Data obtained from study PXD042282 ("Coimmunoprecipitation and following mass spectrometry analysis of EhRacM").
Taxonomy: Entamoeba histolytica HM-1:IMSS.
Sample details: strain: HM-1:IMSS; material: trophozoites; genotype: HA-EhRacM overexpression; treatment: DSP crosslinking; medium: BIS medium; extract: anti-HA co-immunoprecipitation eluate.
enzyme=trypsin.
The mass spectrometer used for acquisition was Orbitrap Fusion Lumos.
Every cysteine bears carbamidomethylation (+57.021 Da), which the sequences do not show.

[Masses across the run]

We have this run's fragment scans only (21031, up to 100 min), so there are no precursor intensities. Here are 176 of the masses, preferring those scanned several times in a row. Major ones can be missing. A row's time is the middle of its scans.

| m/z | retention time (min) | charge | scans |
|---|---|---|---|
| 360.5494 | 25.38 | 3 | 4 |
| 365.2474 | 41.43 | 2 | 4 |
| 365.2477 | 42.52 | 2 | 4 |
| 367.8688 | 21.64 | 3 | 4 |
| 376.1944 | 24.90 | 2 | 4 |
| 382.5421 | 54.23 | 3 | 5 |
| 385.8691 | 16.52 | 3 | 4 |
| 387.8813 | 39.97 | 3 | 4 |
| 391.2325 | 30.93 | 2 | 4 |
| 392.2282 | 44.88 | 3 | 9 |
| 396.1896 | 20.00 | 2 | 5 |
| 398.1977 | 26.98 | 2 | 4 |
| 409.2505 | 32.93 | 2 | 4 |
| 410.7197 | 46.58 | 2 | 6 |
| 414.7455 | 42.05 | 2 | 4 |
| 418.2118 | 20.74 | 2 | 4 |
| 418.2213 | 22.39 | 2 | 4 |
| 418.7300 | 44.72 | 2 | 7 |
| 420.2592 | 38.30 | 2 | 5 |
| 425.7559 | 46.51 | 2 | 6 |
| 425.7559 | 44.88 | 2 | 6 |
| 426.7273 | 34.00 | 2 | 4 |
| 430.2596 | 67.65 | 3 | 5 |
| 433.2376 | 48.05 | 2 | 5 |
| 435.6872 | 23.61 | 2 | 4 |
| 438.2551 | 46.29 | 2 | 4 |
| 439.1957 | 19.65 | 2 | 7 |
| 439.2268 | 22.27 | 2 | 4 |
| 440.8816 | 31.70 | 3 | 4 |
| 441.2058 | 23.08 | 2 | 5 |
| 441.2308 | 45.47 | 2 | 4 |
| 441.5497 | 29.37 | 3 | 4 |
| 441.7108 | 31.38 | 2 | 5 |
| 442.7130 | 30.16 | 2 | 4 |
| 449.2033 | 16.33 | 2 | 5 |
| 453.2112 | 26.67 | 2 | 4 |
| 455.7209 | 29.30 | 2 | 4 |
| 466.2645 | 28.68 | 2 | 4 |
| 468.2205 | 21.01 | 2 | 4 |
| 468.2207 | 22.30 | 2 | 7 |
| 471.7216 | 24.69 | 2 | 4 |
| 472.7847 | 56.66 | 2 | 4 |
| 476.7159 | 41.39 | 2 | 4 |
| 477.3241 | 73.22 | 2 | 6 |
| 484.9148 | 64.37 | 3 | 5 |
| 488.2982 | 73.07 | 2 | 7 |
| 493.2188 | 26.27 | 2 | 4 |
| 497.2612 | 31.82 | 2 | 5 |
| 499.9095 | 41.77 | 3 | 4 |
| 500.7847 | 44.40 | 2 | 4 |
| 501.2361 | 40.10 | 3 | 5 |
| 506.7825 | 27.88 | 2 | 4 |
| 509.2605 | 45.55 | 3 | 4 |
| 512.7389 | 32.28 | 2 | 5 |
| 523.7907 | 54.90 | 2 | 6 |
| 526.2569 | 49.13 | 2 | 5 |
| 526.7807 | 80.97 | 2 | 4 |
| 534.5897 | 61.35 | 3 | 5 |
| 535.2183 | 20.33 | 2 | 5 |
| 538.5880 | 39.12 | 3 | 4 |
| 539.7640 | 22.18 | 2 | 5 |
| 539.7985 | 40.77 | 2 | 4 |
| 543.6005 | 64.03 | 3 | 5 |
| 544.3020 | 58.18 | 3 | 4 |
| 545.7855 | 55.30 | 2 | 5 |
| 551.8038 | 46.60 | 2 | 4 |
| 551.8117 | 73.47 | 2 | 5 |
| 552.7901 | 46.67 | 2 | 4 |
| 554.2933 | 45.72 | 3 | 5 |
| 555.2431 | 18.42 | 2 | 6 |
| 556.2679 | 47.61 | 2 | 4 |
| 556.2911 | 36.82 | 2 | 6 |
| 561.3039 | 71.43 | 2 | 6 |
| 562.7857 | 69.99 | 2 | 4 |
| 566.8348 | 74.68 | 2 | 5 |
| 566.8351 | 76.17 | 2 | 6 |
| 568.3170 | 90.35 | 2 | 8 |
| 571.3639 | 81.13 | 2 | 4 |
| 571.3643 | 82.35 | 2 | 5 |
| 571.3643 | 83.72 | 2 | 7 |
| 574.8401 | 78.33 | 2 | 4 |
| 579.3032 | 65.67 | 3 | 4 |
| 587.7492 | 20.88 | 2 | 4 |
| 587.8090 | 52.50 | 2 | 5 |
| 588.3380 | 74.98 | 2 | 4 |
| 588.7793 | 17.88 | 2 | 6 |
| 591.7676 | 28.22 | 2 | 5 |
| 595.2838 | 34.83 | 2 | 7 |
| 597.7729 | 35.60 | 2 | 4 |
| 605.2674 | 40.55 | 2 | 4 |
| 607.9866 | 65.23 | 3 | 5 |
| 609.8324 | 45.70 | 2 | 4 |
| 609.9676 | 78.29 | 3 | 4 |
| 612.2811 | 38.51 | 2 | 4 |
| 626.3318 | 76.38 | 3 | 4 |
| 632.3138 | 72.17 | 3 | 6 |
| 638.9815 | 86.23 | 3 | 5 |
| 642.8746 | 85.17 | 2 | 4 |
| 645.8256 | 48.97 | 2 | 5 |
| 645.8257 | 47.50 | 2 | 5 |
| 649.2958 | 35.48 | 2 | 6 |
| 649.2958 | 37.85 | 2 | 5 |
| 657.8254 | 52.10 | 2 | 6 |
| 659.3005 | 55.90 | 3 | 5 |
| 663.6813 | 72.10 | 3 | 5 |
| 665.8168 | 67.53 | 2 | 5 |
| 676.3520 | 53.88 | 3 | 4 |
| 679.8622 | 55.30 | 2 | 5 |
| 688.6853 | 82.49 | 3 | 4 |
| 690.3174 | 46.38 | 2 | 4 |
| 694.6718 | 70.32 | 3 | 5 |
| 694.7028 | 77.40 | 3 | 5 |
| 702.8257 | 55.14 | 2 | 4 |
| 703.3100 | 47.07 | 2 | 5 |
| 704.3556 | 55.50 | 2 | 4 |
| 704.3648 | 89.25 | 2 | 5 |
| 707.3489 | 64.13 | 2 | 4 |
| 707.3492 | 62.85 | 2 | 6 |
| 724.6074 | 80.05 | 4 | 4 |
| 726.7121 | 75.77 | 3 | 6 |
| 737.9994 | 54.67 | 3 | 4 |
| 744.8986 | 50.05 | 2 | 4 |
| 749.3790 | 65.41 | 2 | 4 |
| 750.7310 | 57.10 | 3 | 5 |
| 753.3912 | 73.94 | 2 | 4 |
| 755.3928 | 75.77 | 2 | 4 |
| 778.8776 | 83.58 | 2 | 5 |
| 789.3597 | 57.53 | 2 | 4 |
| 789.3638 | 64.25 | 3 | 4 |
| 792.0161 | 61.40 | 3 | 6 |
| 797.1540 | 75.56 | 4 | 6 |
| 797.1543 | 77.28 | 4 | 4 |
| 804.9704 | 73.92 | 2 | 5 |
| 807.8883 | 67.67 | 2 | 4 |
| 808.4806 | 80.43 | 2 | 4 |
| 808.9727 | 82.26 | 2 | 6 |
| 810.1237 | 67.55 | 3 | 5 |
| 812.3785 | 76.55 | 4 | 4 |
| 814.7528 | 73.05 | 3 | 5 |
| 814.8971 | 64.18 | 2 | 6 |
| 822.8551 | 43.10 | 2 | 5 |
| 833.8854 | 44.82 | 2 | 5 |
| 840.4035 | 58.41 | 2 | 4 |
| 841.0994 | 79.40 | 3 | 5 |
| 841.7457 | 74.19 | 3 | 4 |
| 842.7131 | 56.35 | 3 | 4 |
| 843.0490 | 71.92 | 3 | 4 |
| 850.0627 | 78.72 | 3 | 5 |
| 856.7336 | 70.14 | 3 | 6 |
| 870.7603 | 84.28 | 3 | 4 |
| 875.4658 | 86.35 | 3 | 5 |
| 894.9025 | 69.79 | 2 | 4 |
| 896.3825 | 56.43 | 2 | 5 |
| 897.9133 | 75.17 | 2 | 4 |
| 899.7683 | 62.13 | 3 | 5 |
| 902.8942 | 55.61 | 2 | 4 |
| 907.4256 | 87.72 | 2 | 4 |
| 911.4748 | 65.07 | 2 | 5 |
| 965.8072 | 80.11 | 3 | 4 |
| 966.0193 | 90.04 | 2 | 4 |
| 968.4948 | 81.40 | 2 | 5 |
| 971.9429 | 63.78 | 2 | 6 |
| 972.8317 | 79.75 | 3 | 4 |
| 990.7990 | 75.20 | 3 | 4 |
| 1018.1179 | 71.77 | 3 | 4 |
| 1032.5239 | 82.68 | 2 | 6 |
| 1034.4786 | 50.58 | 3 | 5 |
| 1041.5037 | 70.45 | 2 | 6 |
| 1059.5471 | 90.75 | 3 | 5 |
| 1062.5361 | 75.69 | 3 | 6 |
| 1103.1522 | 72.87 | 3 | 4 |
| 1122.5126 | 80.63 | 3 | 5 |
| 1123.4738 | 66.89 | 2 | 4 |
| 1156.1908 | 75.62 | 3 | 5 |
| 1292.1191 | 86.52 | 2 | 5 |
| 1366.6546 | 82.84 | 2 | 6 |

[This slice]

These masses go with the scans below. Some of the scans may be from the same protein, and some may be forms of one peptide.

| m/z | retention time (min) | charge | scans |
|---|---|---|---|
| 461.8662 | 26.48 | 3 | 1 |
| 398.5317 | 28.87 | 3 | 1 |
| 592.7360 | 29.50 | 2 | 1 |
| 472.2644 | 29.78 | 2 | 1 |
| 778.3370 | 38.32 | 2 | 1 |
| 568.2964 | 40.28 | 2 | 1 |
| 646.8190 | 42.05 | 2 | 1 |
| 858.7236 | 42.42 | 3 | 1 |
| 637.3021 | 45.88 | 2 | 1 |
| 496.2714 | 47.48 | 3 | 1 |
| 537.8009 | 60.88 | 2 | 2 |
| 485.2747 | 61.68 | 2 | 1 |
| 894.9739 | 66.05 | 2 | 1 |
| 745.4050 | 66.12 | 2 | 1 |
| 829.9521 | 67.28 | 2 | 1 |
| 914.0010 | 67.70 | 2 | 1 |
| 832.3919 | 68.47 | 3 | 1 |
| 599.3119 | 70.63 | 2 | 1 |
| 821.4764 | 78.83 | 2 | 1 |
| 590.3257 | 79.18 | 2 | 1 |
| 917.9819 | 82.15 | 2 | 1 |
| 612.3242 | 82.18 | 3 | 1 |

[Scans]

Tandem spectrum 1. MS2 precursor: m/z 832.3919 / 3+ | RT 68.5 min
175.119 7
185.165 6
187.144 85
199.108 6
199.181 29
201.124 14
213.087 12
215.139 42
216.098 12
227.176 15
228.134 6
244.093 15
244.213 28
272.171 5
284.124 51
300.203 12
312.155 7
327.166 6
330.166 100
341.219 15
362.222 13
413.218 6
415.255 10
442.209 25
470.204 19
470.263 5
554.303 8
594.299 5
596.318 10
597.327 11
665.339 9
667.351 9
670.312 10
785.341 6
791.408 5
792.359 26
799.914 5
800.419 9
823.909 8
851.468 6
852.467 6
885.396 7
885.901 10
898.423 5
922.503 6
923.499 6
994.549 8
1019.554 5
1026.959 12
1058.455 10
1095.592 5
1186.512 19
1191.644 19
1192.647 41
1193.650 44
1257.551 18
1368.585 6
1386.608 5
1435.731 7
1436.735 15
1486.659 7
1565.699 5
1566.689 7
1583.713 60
Potential peptides: {"TIDIPDAWPTQAGACLDEQEHK": "almost certain"}
Source protein: Uncharacterized protein (EHI_040440, C4M2H3)
Labelled peaks:
413.218,y3
670.312,y5
785.341,y6
898.423,y7
1058.455,y8
1186.512,y10
1257.551,y11
1486.659,y13
1583.713,y14
792.359,y14++
885.396,y15++
1026.959,y18++
215.139,b2
330.166,b3
1368.585,y12-NH3
1565.699,y14-H2O
1566.689,y14-NH3
312.155,b3-H2O
187.144,a2
199.108,PT internal
213.087,PD internal
284.124,PDA internal
327.166,PTQ internal
470.204,PDAW internal
885.901,y15++ isotope

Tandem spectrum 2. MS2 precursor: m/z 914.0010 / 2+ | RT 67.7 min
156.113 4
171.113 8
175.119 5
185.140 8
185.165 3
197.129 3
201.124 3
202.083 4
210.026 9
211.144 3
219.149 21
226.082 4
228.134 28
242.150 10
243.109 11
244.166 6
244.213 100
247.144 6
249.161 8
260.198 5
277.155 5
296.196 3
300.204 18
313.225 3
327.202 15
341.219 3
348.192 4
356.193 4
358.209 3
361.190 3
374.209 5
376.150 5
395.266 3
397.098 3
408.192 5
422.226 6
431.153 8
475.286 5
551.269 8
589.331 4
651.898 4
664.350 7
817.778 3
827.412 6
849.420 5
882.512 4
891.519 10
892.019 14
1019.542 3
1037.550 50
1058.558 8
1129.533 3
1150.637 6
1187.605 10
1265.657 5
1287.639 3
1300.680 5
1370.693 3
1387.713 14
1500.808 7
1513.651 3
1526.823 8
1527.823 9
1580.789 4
Potential peptides: {"INVLSLENNQLNSQIK": "almost certain"}
Source protein: Uncharacterized protein (EHI_030150, C4M449)
Labelled peaks:
260.198,y2
475.286,y4
589.331,y5
1058.558,y9
1187.605,y10
1300.680,y11
1387.713,y12
1500.808,y13
228.134,b2
327.202,b3
1370.693,y12-NH3

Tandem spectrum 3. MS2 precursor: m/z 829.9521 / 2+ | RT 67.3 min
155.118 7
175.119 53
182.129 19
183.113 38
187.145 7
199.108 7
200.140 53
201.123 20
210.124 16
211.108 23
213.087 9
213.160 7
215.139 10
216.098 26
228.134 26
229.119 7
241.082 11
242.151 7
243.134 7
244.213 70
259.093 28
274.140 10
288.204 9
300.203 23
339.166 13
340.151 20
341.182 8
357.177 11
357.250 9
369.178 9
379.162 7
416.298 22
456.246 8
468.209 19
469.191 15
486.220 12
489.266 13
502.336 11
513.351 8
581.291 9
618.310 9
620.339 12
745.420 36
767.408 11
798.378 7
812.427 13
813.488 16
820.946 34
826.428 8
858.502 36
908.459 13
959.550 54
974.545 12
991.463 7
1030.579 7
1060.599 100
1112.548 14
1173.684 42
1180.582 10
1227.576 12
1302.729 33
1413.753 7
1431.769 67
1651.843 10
Potential peptides: {"QVEELTTLNETIIR": "almost certain"}
Source protein: Uncharacterized protein (EHI_030150, C4M449)
Labelled peaks:
175.119,y1
288.204,y2
502.336,y4
745.420,y6
858.502,y7
959.550,y8
1060.599,y9
1173.684,y10
1302.729,y11
1431.769,y12
228.134,b2
357.177,b3
486.220,b4
1413.753,y12-H2O
210.124,b2-H2O
211.108,b2-NH3
339.166,b3-H2O
340.151,b3-NH3
468.209,b4-H2O
469.191,b4-NH3
581.291,b5-H2O
200.140,a2
820.946,p-H2O++
187.145,LT-CO internal
201.123,VE-CO internal
215.139,LT internal
229.119,VE internal
241.082,EE-H2O internal
243.134,EL internal
259.093,EE internal

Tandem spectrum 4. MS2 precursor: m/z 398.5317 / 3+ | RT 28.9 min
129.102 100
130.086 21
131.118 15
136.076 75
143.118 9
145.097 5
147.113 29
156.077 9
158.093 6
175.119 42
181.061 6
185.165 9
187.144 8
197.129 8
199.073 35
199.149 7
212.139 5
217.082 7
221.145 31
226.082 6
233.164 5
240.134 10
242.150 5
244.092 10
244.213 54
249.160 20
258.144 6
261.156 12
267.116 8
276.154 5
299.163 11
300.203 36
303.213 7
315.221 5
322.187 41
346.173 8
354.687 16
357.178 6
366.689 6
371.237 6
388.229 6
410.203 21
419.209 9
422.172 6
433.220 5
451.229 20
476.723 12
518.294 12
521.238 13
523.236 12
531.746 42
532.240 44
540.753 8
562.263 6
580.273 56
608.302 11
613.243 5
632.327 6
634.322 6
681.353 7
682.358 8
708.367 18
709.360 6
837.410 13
Potential peptides: {"LQDEKEEFR": "almost certain"}
Source protein: Uncharacterized protein (EHI_030150, C4M449)
Labelled peaks:
175.119,y1
322.187,y2
451.229,y3
580.273,y4
708.367,y5
354.687,y5++
837.410,y6
419.209,y6++
476.723,y7++
540.753,y8++
242.150,b2
357.178,b3
158.093,y1-NH3
433.220,y3-H2O
562.263,y4-H2O
346.173,y5-NH3++
410.203,y6-H2O++
531.746,y8-H2O++
532.240,y8-NH3++

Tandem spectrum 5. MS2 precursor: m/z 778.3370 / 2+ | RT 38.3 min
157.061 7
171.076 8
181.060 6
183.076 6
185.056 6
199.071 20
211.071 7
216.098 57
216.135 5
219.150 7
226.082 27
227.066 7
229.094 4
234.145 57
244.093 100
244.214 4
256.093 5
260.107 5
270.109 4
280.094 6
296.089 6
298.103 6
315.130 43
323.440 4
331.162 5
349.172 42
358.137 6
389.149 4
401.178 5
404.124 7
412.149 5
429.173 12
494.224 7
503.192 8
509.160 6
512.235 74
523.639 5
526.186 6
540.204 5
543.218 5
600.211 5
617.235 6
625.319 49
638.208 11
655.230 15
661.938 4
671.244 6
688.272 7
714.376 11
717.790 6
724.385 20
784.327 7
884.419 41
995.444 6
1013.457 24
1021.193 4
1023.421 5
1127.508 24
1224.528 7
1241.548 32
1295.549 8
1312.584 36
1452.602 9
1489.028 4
Potential peptides: {"NEANNECVIYDSK": "almost certain"}
Source protein: Heat shock protein 70, putative (EHI_198320, C4MA95)
Labelled peaks:
234.145,y2
349.172,y3
512.235,y4
625.319,y5
724.385,y6
884.419,y7
1013.457,y8
1127.508,y9
1241.548,y10
1312.584,y11
244.093,b2
315.130,b3
429.173,b4
543.218,b5
216.135,y2-H2O
331.162,y3-H2O
494.224,y4-H2O
995.444,y8-H2O
1224.528,y10-NH3
1295.549,y11-NH3
226.082,b2-H2O
227.066,b2-NH3
298.103,b3-NH3
412.149,b4-NH3
526.186,b5-NH3
655.230,b6-NH3
216.098,a2
401.178,a4
229.094,NN internal
260.107,CV internal
358.137,NNE internal
389.149,ECV internal
404.124,NEC internal
503.192,NECV internal

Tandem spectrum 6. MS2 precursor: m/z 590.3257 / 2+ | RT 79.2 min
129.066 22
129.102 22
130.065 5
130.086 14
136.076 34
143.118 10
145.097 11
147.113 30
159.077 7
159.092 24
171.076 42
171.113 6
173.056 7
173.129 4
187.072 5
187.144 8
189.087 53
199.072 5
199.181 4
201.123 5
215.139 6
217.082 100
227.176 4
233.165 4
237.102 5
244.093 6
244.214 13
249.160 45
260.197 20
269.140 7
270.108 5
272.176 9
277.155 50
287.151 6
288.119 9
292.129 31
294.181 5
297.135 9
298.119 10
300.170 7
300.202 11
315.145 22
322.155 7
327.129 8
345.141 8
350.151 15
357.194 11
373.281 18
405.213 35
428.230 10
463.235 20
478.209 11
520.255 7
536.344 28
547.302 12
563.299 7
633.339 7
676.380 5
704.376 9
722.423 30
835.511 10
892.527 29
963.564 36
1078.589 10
Potential peptides: {"TDAGLWYLLK": "almost certain"}
Source protein: Uncharacterized protein (EHI_040440, C4M2H3)
Labelled peaks:
147.113,y1
260.197,y2
373.281,y3
536.344,y4
722.423,y5
835.511,y6
892.527,y7
963.564,y8
1078.589,y9
217.082,b2
288.119,b3
345.141,b4
129.102,y1-H2O
130.086,y1-NH3
199.072,b2-H2O
270.108,b3-H2O
327.129,b4-H2O
189.087,a2
129.066,AG internal
143.118,GL-CO internal
159.077,DA-CO internal
171.113,GL internal
187.072,DA internal
199.181,LL-CO internal
227.176,LL internal
244.093,DAG internal
249.160,YL-CO internal
272.176,LW-CO internal
277.155,YL internal
300.170,LW internal
322.155,WY-CO internal
350.151,WY internal
357.194,GLW internal
428.230,AGLW internal
463.235,LWY internal
520.255,GLWY internal
136.076,immonium Y
159.092,immonium W

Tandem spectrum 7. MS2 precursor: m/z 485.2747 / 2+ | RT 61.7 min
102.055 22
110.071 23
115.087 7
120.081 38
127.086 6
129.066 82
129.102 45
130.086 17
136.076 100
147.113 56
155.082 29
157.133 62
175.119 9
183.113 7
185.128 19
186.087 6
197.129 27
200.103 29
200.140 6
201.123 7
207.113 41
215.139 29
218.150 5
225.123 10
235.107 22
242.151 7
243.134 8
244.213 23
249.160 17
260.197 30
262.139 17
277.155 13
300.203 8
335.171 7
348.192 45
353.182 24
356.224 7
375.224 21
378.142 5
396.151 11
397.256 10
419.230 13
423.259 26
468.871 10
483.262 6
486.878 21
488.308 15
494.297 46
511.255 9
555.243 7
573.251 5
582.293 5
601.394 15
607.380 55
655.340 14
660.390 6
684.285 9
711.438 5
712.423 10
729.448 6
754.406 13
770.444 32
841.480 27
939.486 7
Potential peptides: {"GAAYLAYLK": "almost certain"}
Source protein: Heat shock protein 70, putative (EHI_198320, C4MA95)
Labelled peaks:
147.113,y1
260.197,y2
423.259,y3
494.297,y4
607.380,y5
770.444,y6
841.480,y7
129.066,b2
200.103,b3
129.102,y1-H2O
130.086,y1-NH3
348.192,AYL internal
419.230,AAYL internal
511.255,YLAY internal
136.076,immonium Y

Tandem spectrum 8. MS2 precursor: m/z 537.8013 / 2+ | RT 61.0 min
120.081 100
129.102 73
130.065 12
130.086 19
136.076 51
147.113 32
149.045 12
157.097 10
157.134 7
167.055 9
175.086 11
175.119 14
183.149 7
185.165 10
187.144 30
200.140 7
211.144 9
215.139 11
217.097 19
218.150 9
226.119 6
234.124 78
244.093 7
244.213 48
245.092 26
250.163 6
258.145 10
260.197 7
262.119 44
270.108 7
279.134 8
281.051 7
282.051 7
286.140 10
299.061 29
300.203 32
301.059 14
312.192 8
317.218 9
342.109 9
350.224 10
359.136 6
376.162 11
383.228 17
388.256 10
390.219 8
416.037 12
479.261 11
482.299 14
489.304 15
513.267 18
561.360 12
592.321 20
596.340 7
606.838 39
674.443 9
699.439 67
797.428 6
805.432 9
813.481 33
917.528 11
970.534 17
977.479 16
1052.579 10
Potential peptides: {"NFNPLTAVAK": "almost certain"}
Source protein: Heat shock protein 70, putative (EHI_198320, C4MA95)
Labelled peaks:
147.113,y1
218.150,y2
317.218,y3
388.256,y4
489.304,y5
699.439,y7
350.224,y7++
813.481,y8
262.119,b2
376.162,b3
129.102,y1-H2O
130.086,y1-NH3
200.140,y2-H2O
245.092,b2-NH3
359.136,b3-NH3
234.124,a2
312.192,PLT internal
383.228,PLTA internal
482.299,PLTAV internal
120.081,immonium F

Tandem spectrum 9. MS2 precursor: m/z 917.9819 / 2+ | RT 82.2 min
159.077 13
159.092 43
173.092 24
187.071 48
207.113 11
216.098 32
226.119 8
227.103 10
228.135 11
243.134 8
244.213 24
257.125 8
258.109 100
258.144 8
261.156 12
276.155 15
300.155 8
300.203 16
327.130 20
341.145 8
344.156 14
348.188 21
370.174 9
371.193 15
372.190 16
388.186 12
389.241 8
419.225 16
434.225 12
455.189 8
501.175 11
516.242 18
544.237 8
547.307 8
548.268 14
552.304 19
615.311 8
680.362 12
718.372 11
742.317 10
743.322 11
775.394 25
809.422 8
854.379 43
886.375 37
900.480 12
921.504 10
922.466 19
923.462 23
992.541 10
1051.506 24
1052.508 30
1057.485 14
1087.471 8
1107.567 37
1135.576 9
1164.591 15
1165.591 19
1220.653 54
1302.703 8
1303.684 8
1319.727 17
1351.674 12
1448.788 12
Potential peptides: {"ATSQQVIDALQQYIEK": "almost certain"}
Source protein: SGNH hydrolase-type esterase domain-containing protein (EHI_071360, B1N3Y2)
Labelled peaks:
276.155,y2
389.241,y3
552.304,y4
680.362,y5
921.504,y7
992.541,y8
1107.567,y9
1220.653,y10
1319.727,y11
173.092,b2
388.186,b4
516.242,b5
615.311,b6
258.144,y2-H2O
1302.703,y11-NH3
370.174,b4-H2O
300.155,IDA internal
344.156,SQQ internal
Likely interfering peptide: DAAISAGAPENCIQWIEFGGIEASNK (3+), giving b2 187.071, b3 258.109, y2 261.156, y3 348.188, b4 371.193, y4 419.225, y5 548.268, y7 718.372, y8 775.394, y9 922.466, y10 1051.506, y11 1164.591

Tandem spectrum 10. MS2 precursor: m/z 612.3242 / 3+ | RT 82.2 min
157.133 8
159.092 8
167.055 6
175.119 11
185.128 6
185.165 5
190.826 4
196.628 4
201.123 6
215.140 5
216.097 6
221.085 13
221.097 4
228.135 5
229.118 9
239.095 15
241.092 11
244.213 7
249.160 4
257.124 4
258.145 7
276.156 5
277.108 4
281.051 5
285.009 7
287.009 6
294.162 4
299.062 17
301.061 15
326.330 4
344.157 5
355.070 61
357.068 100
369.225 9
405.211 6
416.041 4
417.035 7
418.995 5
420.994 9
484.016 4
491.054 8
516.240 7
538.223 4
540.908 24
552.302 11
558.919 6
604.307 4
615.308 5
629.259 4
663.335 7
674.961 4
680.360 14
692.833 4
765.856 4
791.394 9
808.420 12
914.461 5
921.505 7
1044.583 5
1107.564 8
The same neutral mass as scan 9, at another charge and at about the same time. Shared peaks include scan 9's b5, b6, y2, y4, y5, y7 and y9.
Potential peptides: {"ATSQQVIDALQQYIEK": "almost certain"}
Source protein: SGNH hydrolase-type esterase domain-containing protein (EHI_071360, B1N3Y2)
Labelled peaks:
276.156,y2
552.302,y4
680.360,y5
808.420,y6
921.505,y7
1107.564,y9
516.240,b5
615.308,b6
914.461,b9
258.145,y2-H2O
663.335,y5-NH3
791.394,y6-NH3

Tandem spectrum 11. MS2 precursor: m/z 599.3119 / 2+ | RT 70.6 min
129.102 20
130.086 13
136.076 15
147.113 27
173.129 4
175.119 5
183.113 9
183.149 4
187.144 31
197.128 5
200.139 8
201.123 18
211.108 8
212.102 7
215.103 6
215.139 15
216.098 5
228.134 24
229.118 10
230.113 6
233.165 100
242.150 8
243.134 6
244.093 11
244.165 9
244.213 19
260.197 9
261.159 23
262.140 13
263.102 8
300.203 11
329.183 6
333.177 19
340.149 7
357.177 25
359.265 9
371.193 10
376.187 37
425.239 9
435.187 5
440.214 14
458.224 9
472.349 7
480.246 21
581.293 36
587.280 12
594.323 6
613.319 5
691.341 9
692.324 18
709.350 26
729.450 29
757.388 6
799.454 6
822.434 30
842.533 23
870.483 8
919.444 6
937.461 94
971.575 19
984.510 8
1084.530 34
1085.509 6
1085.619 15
Potential peptides: {"LFDIQTFADK": "almost certain"}
Source protein: Heat shock protein 70, putative (EHI_198320, C4MA95)
Labelled peaks:
147.113,y1
262.140,y2
333.177,y3
480.246,y4
581.293,y5
709.350,y6
822.434,y7
937.461,y8
1084.530,y9
261.159,b2
376.187,b3
129.102,y1-H2O
130.086,y1-NH3
691.341,y6-H2O
692.324,y6-NH3
233.165,a2
201.123,DI-CO internal
212.102,QT-H2O internal
229.118,DI internal
230.113,QT internal
242.150,IQ internal
263.102,FD internal
435.187,TFAD internal
458.224,DIQT internal
Likely interfering peptide: INELEQLVLK (2+), giving b2 228.134, y2 260.197, b3 357.177, y3 359.265, y4 472.349, y6 729.450, y7 842.533, y8 971.575, y9 1085.619

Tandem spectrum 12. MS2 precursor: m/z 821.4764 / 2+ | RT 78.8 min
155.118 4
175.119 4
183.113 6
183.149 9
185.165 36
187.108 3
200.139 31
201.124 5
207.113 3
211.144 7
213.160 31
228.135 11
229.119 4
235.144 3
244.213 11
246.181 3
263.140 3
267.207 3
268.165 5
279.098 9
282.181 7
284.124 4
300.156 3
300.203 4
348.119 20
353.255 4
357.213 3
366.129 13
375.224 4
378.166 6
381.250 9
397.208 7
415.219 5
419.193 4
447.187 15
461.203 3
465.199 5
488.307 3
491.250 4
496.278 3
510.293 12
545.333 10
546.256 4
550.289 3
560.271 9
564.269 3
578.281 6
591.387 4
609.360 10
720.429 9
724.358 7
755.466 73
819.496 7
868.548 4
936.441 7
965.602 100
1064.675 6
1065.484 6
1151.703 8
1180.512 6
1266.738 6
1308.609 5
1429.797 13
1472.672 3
Potential peptides: {"IVYDSVPIPIGIEVK": "almost certain"}
Source protein: Heat shock protein 70, putative (EHI_198320, C4MA95)
Labelled peaks:
246.181,y2
375.224,y3
488.307,y4
545.333,y5
755.466,y7
868.548,y8
965.602,y9
1064.675,y10
1151.703,y11
1266.738,y12
1429.797,y13
213.160,b2
491.250,b4
578.281,b5
357.213,y3-H2O
560.271,b5-H2O
185.165,a2
550.289,a5
183.149,PI-CO internal
187.108,SV internal
201.124,EV-CO internal
211.144,PI internal
229.119,EV internal
235.144,VY-CO internal
263.140,VY internal
268.165,PIG internal
279.098,YD internal
300.156,GIE internal
348.119,YDS-H2O internal
366.129,YDS internal
378.166,VYD internal
381.250,IPIG internal
465.199,VYDS internal
510.293,PIGIE internal
591.387,PIPIGI internal
609.360,PIGIEV internal
Likely interfering peptide: NIVSFVEEAYKDEPDGIEYSR (3+), giving y1 175.119, b2 228.135, y6 724.358, y8 936.441, y9 1065.484, y10 1180.512, y11 1308.609

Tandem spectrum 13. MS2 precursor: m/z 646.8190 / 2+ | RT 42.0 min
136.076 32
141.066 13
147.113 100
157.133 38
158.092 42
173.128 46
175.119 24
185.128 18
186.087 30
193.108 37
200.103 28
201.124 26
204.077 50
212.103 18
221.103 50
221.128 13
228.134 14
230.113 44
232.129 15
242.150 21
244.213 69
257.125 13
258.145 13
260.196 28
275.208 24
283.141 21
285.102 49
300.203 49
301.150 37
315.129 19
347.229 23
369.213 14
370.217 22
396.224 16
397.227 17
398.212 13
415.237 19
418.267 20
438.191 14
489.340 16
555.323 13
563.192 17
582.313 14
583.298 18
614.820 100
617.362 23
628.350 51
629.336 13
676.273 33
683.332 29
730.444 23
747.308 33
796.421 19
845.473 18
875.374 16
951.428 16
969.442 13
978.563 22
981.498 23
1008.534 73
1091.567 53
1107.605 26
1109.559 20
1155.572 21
Potential peptides: {"HM[Oxidation]YDIAQASLK": "almost certain"}
Source protein: Heat shock protein 70, putative (EHI_198320, C4MA95)
Labelled peaks:
147.113,y1
260.196,y2
347.229,y3
418.267,y4
617.362,y6
730.444,y7
845.473,y8
1008.534,y9
1155.572,y10
285.102,b2
563.192,b4
676.273,b5
747.308,b6
875.374,b7
438.191,b7++
1091.567,y10-CH4SO
221.103,b2-CH4SO
969.442,b9-CH4SO
614.820,p-CH4SO++
136.076,immonium Y

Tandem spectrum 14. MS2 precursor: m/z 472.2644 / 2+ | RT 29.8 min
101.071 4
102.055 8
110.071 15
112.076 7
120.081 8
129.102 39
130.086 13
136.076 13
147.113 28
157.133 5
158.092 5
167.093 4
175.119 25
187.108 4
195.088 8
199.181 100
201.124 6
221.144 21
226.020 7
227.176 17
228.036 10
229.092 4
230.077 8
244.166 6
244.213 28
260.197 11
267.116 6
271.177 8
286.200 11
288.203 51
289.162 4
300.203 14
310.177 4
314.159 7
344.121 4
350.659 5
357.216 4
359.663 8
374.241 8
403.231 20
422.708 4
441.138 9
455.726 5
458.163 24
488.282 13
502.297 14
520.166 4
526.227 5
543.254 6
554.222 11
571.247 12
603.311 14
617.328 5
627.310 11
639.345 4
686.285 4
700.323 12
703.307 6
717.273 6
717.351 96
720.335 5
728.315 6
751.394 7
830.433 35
Potential peptides: {"IINDNNIK": "almost certain"}
Source protein: Heat shock protein 70, putative (EHI_198320, C4MA95)
Labelled peaks:
147.113,y1
260.197,y2
374.241,y3
488.282,y4
603.311,y5
717.351,y6
830.433,y7
227.176,b2
129.102,y1-H2O
130.086,y1-NH3
357.216,y3-NH3
700.323,y6-NH3
199.181,a2
229.092,NN internal
230.077,ND internal
344.121,NDN internal
458.163,NDNN internal

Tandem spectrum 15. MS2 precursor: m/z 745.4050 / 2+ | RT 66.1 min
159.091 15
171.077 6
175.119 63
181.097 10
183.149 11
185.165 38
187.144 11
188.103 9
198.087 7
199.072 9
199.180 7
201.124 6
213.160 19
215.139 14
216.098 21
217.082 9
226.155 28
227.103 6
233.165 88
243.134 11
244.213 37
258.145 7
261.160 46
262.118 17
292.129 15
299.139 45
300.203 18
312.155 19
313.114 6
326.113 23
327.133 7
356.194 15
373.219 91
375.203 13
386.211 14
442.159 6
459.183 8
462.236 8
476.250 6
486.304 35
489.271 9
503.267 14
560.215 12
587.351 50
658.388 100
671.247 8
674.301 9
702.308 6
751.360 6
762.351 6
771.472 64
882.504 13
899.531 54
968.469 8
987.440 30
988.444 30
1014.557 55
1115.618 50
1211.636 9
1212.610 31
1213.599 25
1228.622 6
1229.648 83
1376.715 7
Potential peptides: {"LFNTDQLATLPTR": "almost certain"}
Source protein: Longin-type vesicle-associated membrane protein, putative (EHI_022910, A0A8U0WPV6)
Labelled peaks:
175.119,y1
373.219,y3
486.304,y4
587.351,y5
658.388,y6
771.472,y7
899.531,y8
1014.557,y9
1229.648,y11
1376.715,y12
261.160,b2
375.203,b3
476.250,b4
356.194,y3-NH3
882.504,y8-NH3
1211.636,y11-H2O
702.308,b6-NH3
233.165,a2
187.144,TL-CO internal
188.103,NT-CO internal
198.087,NT-H2O internal
199.072,TD-H2O internal
215.139,TL internal
216.098,NT internal
217.082,TD internal
262.118,FN internal
459.183,NTDQ internal

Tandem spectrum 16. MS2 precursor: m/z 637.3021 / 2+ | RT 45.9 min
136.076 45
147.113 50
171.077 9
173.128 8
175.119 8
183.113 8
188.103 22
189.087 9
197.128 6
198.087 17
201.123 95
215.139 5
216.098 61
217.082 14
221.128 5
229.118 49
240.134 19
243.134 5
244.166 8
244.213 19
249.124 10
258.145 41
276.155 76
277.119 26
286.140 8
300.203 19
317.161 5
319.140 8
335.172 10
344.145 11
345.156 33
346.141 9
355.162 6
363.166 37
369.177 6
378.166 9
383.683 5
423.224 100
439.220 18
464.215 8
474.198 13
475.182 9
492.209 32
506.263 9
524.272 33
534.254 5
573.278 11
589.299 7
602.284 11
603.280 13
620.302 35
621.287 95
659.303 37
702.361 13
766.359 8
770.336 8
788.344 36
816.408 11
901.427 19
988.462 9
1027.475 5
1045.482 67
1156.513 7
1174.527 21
Potential peptides: {"VEGSIEGYYEK": "almost certain"}
Source protein: Heat shock protein 70, putative (EHI_198320, C4MA95)
Labelled peaks:
147.113,y1
276.155,y2
439.220,y3
602.284,y4
659.303,y5
788.344,y6
901.427,y7
988.462,y8
1045.482,y9
1174.527,y10
229.118,b2
286.140,b3
770.336,y6-H2O
1027.475,y9-H2O
1156.513,y10-H2O
355.162,b4-H2O
201.123,a2
258.145,a3
215.139,IE-CO internal
243.134,IE internal
136.076,immonium Y

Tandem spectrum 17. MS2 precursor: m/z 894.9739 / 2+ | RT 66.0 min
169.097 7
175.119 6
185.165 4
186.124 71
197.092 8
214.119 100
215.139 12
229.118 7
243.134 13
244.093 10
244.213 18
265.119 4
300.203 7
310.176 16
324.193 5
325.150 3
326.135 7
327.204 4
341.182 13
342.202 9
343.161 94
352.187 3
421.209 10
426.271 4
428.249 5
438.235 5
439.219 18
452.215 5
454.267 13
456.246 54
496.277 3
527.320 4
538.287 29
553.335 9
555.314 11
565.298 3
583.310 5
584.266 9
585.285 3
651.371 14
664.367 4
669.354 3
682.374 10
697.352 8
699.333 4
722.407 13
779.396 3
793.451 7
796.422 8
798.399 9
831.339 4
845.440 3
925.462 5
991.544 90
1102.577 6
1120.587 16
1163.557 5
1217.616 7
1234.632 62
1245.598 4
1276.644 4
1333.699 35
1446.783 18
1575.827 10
Potential peptides: {"NVELVNEPTAAIVEYK": "almost certain"}
Source protein: Heat shock protein 70, putative (EHI_198320, C4MA95)
Labelled peaks:
310.176,y2
439.219,y3
538.287,y4
651.371,y5
722.407,y6
793.451,y7
991.544,y9
496.277,y9++
1120.587,y10
1234.632,y11
1333.699,y12
1446.783,y13
1575.827,y14
214.119,b2
343.161,b3
456.246,b4
555.314,b5
669.354,b6
798.399,b7
421.209,y3-H2O
1102.577,y10-H2O
1217.616,y11-NH3
197.092,b2-NH3
325.150,b3-H2O
326.135,b3-NH3
438.235,b4-H2O
186.124,a2
428.249,a4
527.320,a5
215.139,EL-CO internal
229.118,VE internal
243.134,EL internal
244.093,NE internal
324.193,VEL-H2O internal
327.204,LVN internal
341.182,PTAA internal
342.202,VEL internal
454.267,PTAAI internal
553.335,PTAAIV internal

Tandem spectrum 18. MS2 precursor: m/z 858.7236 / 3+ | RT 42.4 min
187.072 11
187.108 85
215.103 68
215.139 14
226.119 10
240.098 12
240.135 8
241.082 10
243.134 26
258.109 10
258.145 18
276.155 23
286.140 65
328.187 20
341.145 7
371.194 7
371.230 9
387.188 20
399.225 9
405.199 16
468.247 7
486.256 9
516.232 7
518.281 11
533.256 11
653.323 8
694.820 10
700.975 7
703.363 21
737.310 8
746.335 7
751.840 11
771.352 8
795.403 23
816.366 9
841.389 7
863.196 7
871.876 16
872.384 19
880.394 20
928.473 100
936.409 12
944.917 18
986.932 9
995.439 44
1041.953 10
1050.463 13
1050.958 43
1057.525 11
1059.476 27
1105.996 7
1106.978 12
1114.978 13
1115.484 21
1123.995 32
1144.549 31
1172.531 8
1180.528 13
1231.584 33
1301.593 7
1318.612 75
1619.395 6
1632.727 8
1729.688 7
Potential peptides: {"DVIEQTEQENNNNNREEIEEK": "almost certain"}
Source protein: Rho GTPase activating protein, putative (EHI_035940, C4M7G0)
Labelled peaks:
276.155,y2
405.199,y3
518.281,y4
694.820,y11++
751.840,y12++
816.366,y13++
880.394,y14++
944.917,y15++
995.439,y16++
1059.476,y17++
1123.995,y18++
1180.528,y19++
215.103,b2
328.187,b3
258.145,y2-H2O
387.188,y3-H2O
871.876,y14-NH3++
936.409,y15-NH3++
986.932,y16-NH3++
1050.463,y17-H2O++
1050.958,y17-NH3++
1114.978,y18-H2O++
1115.484,y18-NH3++
187.108,a2
215.139,IE-CO internal
240.098,EQ-H2O internal
243.134,IE internal
258.109,EQ internal
371.194,IEQ internal
872.384,y14-NH3++ isotope

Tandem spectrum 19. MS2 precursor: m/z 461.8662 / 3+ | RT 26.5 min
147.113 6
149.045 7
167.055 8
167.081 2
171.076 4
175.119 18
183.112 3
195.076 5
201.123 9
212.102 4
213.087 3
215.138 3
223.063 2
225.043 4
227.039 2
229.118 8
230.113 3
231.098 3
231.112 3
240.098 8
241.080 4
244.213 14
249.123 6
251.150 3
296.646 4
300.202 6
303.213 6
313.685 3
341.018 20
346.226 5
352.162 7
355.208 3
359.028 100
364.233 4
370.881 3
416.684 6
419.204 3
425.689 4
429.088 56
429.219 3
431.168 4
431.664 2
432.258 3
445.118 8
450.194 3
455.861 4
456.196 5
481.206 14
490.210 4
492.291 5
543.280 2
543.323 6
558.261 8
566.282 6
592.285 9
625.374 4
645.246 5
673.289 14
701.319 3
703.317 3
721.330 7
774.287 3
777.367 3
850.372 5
Potential peptides: {"QEFEEECEKR": "almost certain"}
Source protein: Heat shock protein 70, putative (EHI_198320, C4MA95)
Labelled peaks:
175.119,y1
303.213,y2
432.258,y3
592.285,y4
296.646,y4++
721.330,y5
850.372,y6
425.689,y6++
490.210,y7++
703.317,y5-H2O
352.162,y5-H2O++
416.684,y6-H2O++
481.206,y7-H2O++
240.098,b2-H2O
241.080,b2-NH3
645.246,b5-H2O
774.287,b6-H2O
230.113,a2
455.861,p-H2O+++
456.196,p-H2O+++ isotope

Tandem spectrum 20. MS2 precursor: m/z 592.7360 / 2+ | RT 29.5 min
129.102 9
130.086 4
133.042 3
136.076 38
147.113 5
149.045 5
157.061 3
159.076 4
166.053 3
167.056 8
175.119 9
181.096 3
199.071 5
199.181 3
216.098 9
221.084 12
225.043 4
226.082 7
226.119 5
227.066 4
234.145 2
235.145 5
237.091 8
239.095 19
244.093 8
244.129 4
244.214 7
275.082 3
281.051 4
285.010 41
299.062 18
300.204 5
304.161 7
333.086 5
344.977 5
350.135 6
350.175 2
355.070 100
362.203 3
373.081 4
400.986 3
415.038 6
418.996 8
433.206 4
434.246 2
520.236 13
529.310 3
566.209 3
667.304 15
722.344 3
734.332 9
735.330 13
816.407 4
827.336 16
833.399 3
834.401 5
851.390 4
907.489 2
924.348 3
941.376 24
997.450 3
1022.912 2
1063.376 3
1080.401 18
Potential peptides: {"NENCFSEER": "almost certain"}
Source protein: non-specific serine/threonine protein kinase (EHI_053130, A0A8U0WP11)
Labelled peaks:
175.119,y1
304.161,y2
433.206,y3
520.236,y4
667.304,y5
827.336,y6
941.376,y7
244.093,b2
924.348,y7-NH3
226.082,b2-H2O
227.066,b2-NH3
216.098,a2
133.042,immonium C(cam)
Likely interfering peptide: DAYVGDEAQSK (2+), giving y1 147.113, y2 234.145, b3 350.135, y3 362.203, y7 734.332, y8 833.399

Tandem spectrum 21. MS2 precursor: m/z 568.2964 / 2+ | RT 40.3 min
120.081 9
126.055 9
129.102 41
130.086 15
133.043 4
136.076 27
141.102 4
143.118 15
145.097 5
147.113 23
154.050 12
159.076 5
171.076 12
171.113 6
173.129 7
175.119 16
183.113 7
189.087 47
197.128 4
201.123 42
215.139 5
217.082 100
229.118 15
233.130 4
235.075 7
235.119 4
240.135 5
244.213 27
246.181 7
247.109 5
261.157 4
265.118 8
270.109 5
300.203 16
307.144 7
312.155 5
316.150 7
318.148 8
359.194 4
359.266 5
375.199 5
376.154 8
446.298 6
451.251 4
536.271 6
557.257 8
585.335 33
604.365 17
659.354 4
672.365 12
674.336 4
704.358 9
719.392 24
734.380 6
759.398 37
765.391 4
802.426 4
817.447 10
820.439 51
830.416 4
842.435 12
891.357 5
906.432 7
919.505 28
Potential peptides: {"SEVTDGTSLVK": "almost certain"}
Source protein: Rho GTPase activating protein, putative (EHI_035940, C4M7G0)
Labelled peaks:
147.113,y1
246.181,y2
359.266,y3
446.298,y4
604.365,y6
719.392,y7
820.439,y8
919.505,y9
217.082,b2
316.150,b3
129.102,y1-H2O
130.086,y1-NH3
802.426,y8-H2O
451.251,y9-H2O++
189.087,a2
359.194,GTSL internal

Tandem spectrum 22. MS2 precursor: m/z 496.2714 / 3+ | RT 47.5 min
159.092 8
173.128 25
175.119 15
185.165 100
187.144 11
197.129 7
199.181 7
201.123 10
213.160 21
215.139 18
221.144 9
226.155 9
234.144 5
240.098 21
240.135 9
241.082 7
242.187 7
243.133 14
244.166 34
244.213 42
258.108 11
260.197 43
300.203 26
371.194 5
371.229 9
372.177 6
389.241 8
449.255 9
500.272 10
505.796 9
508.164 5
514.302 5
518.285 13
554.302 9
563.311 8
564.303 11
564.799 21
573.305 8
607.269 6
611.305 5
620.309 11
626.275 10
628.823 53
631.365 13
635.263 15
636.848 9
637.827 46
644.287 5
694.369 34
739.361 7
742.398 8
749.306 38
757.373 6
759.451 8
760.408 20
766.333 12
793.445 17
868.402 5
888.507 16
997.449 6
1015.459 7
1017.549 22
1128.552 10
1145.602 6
Potential peptides: {"VIEQEKEIEELK": "almost certain"}
Source protein: Rho GTPase activating protein, putative (EHI_035940, C4M7G0)
Labelled peaks:
260.197,y2
389.241,y3
518.285,y4
631.365,y5
760.408,y6
888.507,y7
1017.549,y8
1145.602,y9
573.305,y9++
637.827,y10++
694.369,y11++
213.160,b2
242.187,y2-H2O
371.229,y3-H2O
500.272,y4-H2O
742.398,y6-H2O
564.303,y9-H2O++
628.823,y10-H2O++
185.165,a2
215.139,IE-CO internal
240.098,EQ-H2O internal
243.133,IE internal
258.108,EQ internal
371.194,IEQ internal
372.177,EIE internal

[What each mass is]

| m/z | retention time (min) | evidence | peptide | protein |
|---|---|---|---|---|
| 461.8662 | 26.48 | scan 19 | QEFEEECEKR | Heat shock protein 70, putative (C4MA95) |
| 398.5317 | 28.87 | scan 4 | LQDEKEEFR | Uncharacterized protein (C4M449) |
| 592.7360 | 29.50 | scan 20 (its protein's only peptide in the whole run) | NENCFSEER | non-specific serine/threonine protein kinase (A0A8U0WP11) (rests on one peptide) |
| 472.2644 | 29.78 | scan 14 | IINDNNIK | Heat shock protein 70, putative (C4MA95) |
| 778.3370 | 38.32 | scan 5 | NEANNECVIYDSK | Heat shock protein 70, putative (C4MA95) |
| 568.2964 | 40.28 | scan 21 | SEVTDGTSLVK | Rho GTPase activating protein, putative (C4M7G0) |
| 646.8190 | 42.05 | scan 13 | HM[Oxidation]YDIAQASLK | Heat shock protein 70, putative (C4MA95) |
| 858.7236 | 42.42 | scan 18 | DVIEQTEQENNNNNREEIEEK | Rho GTPase activating protein, putative (C4M7G0) |
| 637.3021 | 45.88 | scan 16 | VEGSIEGYYEK | Heat shock protein 70, putative (C4MA95) |
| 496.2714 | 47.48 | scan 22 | VIEQEKEIEELK | Rho GTPase activating protein, putative (C4M7G0) |
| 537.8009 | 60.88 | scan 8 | NFNPLTAVAK | Heat shock protein 70, putative (C4MA95) |
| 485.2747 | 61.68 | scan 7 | GAAYLAYLK | Heat shock protein 70, putative (C4MA95) |
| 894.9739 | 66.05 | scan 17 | NVELVNEPTAAIVEYK | Heat shock protein 70, putative (C4MA95) |
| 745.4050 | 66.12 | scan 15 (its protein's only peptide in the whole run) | LFNTDQLATLPTR | Longin-type vesicle-associated membrane protein, putative (A0A8U0WPV6) (rests on one peptide) |
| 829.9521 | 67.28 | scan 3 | QVEELTTLNETIIR | Uncharacterized protein (C4M449) |
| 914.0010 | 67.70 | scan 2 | INVLSLENNQLNSQIK | Uncharacterized protein (C4M449) |
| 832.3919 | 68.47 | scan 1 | TIDIPDAWPTQAGACLDEQEHK | Uncharacterized protein (C4M2H3) |
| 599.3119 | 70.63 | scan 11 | LFDIQTFADK | Heat shock protein 70, putative (C4MA95) |
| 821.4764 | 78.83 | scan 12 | IVYDSVPIPIGIEVK | Heat shock protein 70, putative (C4MA95) |
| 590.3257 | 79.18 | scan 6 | TDAGLWYLLK | Uncharacterized protein (C4M2H3) |
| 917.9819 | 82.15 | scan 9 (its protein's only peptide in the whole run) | ATSQQVIDALQQYIEK | SGNH hydrolase-type esterase domain-containing protein (B1N3Y2) (rests on one peptide) |
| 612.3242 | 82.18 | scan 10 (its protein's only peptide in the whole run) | ATSQQVIDALQQYIEK | SGNH hydrolase-type esterase domain-containing protein (B1N3Y2) (rests on one peptide) |

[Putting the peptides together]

- Scans 1 and 6: 2 peptides of Uncharacterized protein (EHI_040440, C4M2H3). These scans cover residues 311-332 and 462-471 of its 903 residues.
- Scans 2, 3 and 4: 3 peptides of Uncharacterized protein (EHI_030150, C4M449). These scans cover residues 73-86, 357-365 and 407-422 of its 554 residues.
- Scans 5, 7, 8, 11, 12, 13, 14, 16, 17 and 19: 10 peptides of Heat shock protein 70, putative (EHI_198320, C4MA95). These scans cover residues 66-78, 135-145, 179-194, 224-231, 258-268, 329-338, 384-412 and 421-435 of its 558 residues.
- Scans 18, 21 and 22: 3 peptides of Rho GTPase activating protein, putative (EHI_035940, C4M7G0). These scans cover residues 351-361, 442-462 and 487-498 of its 541 residues.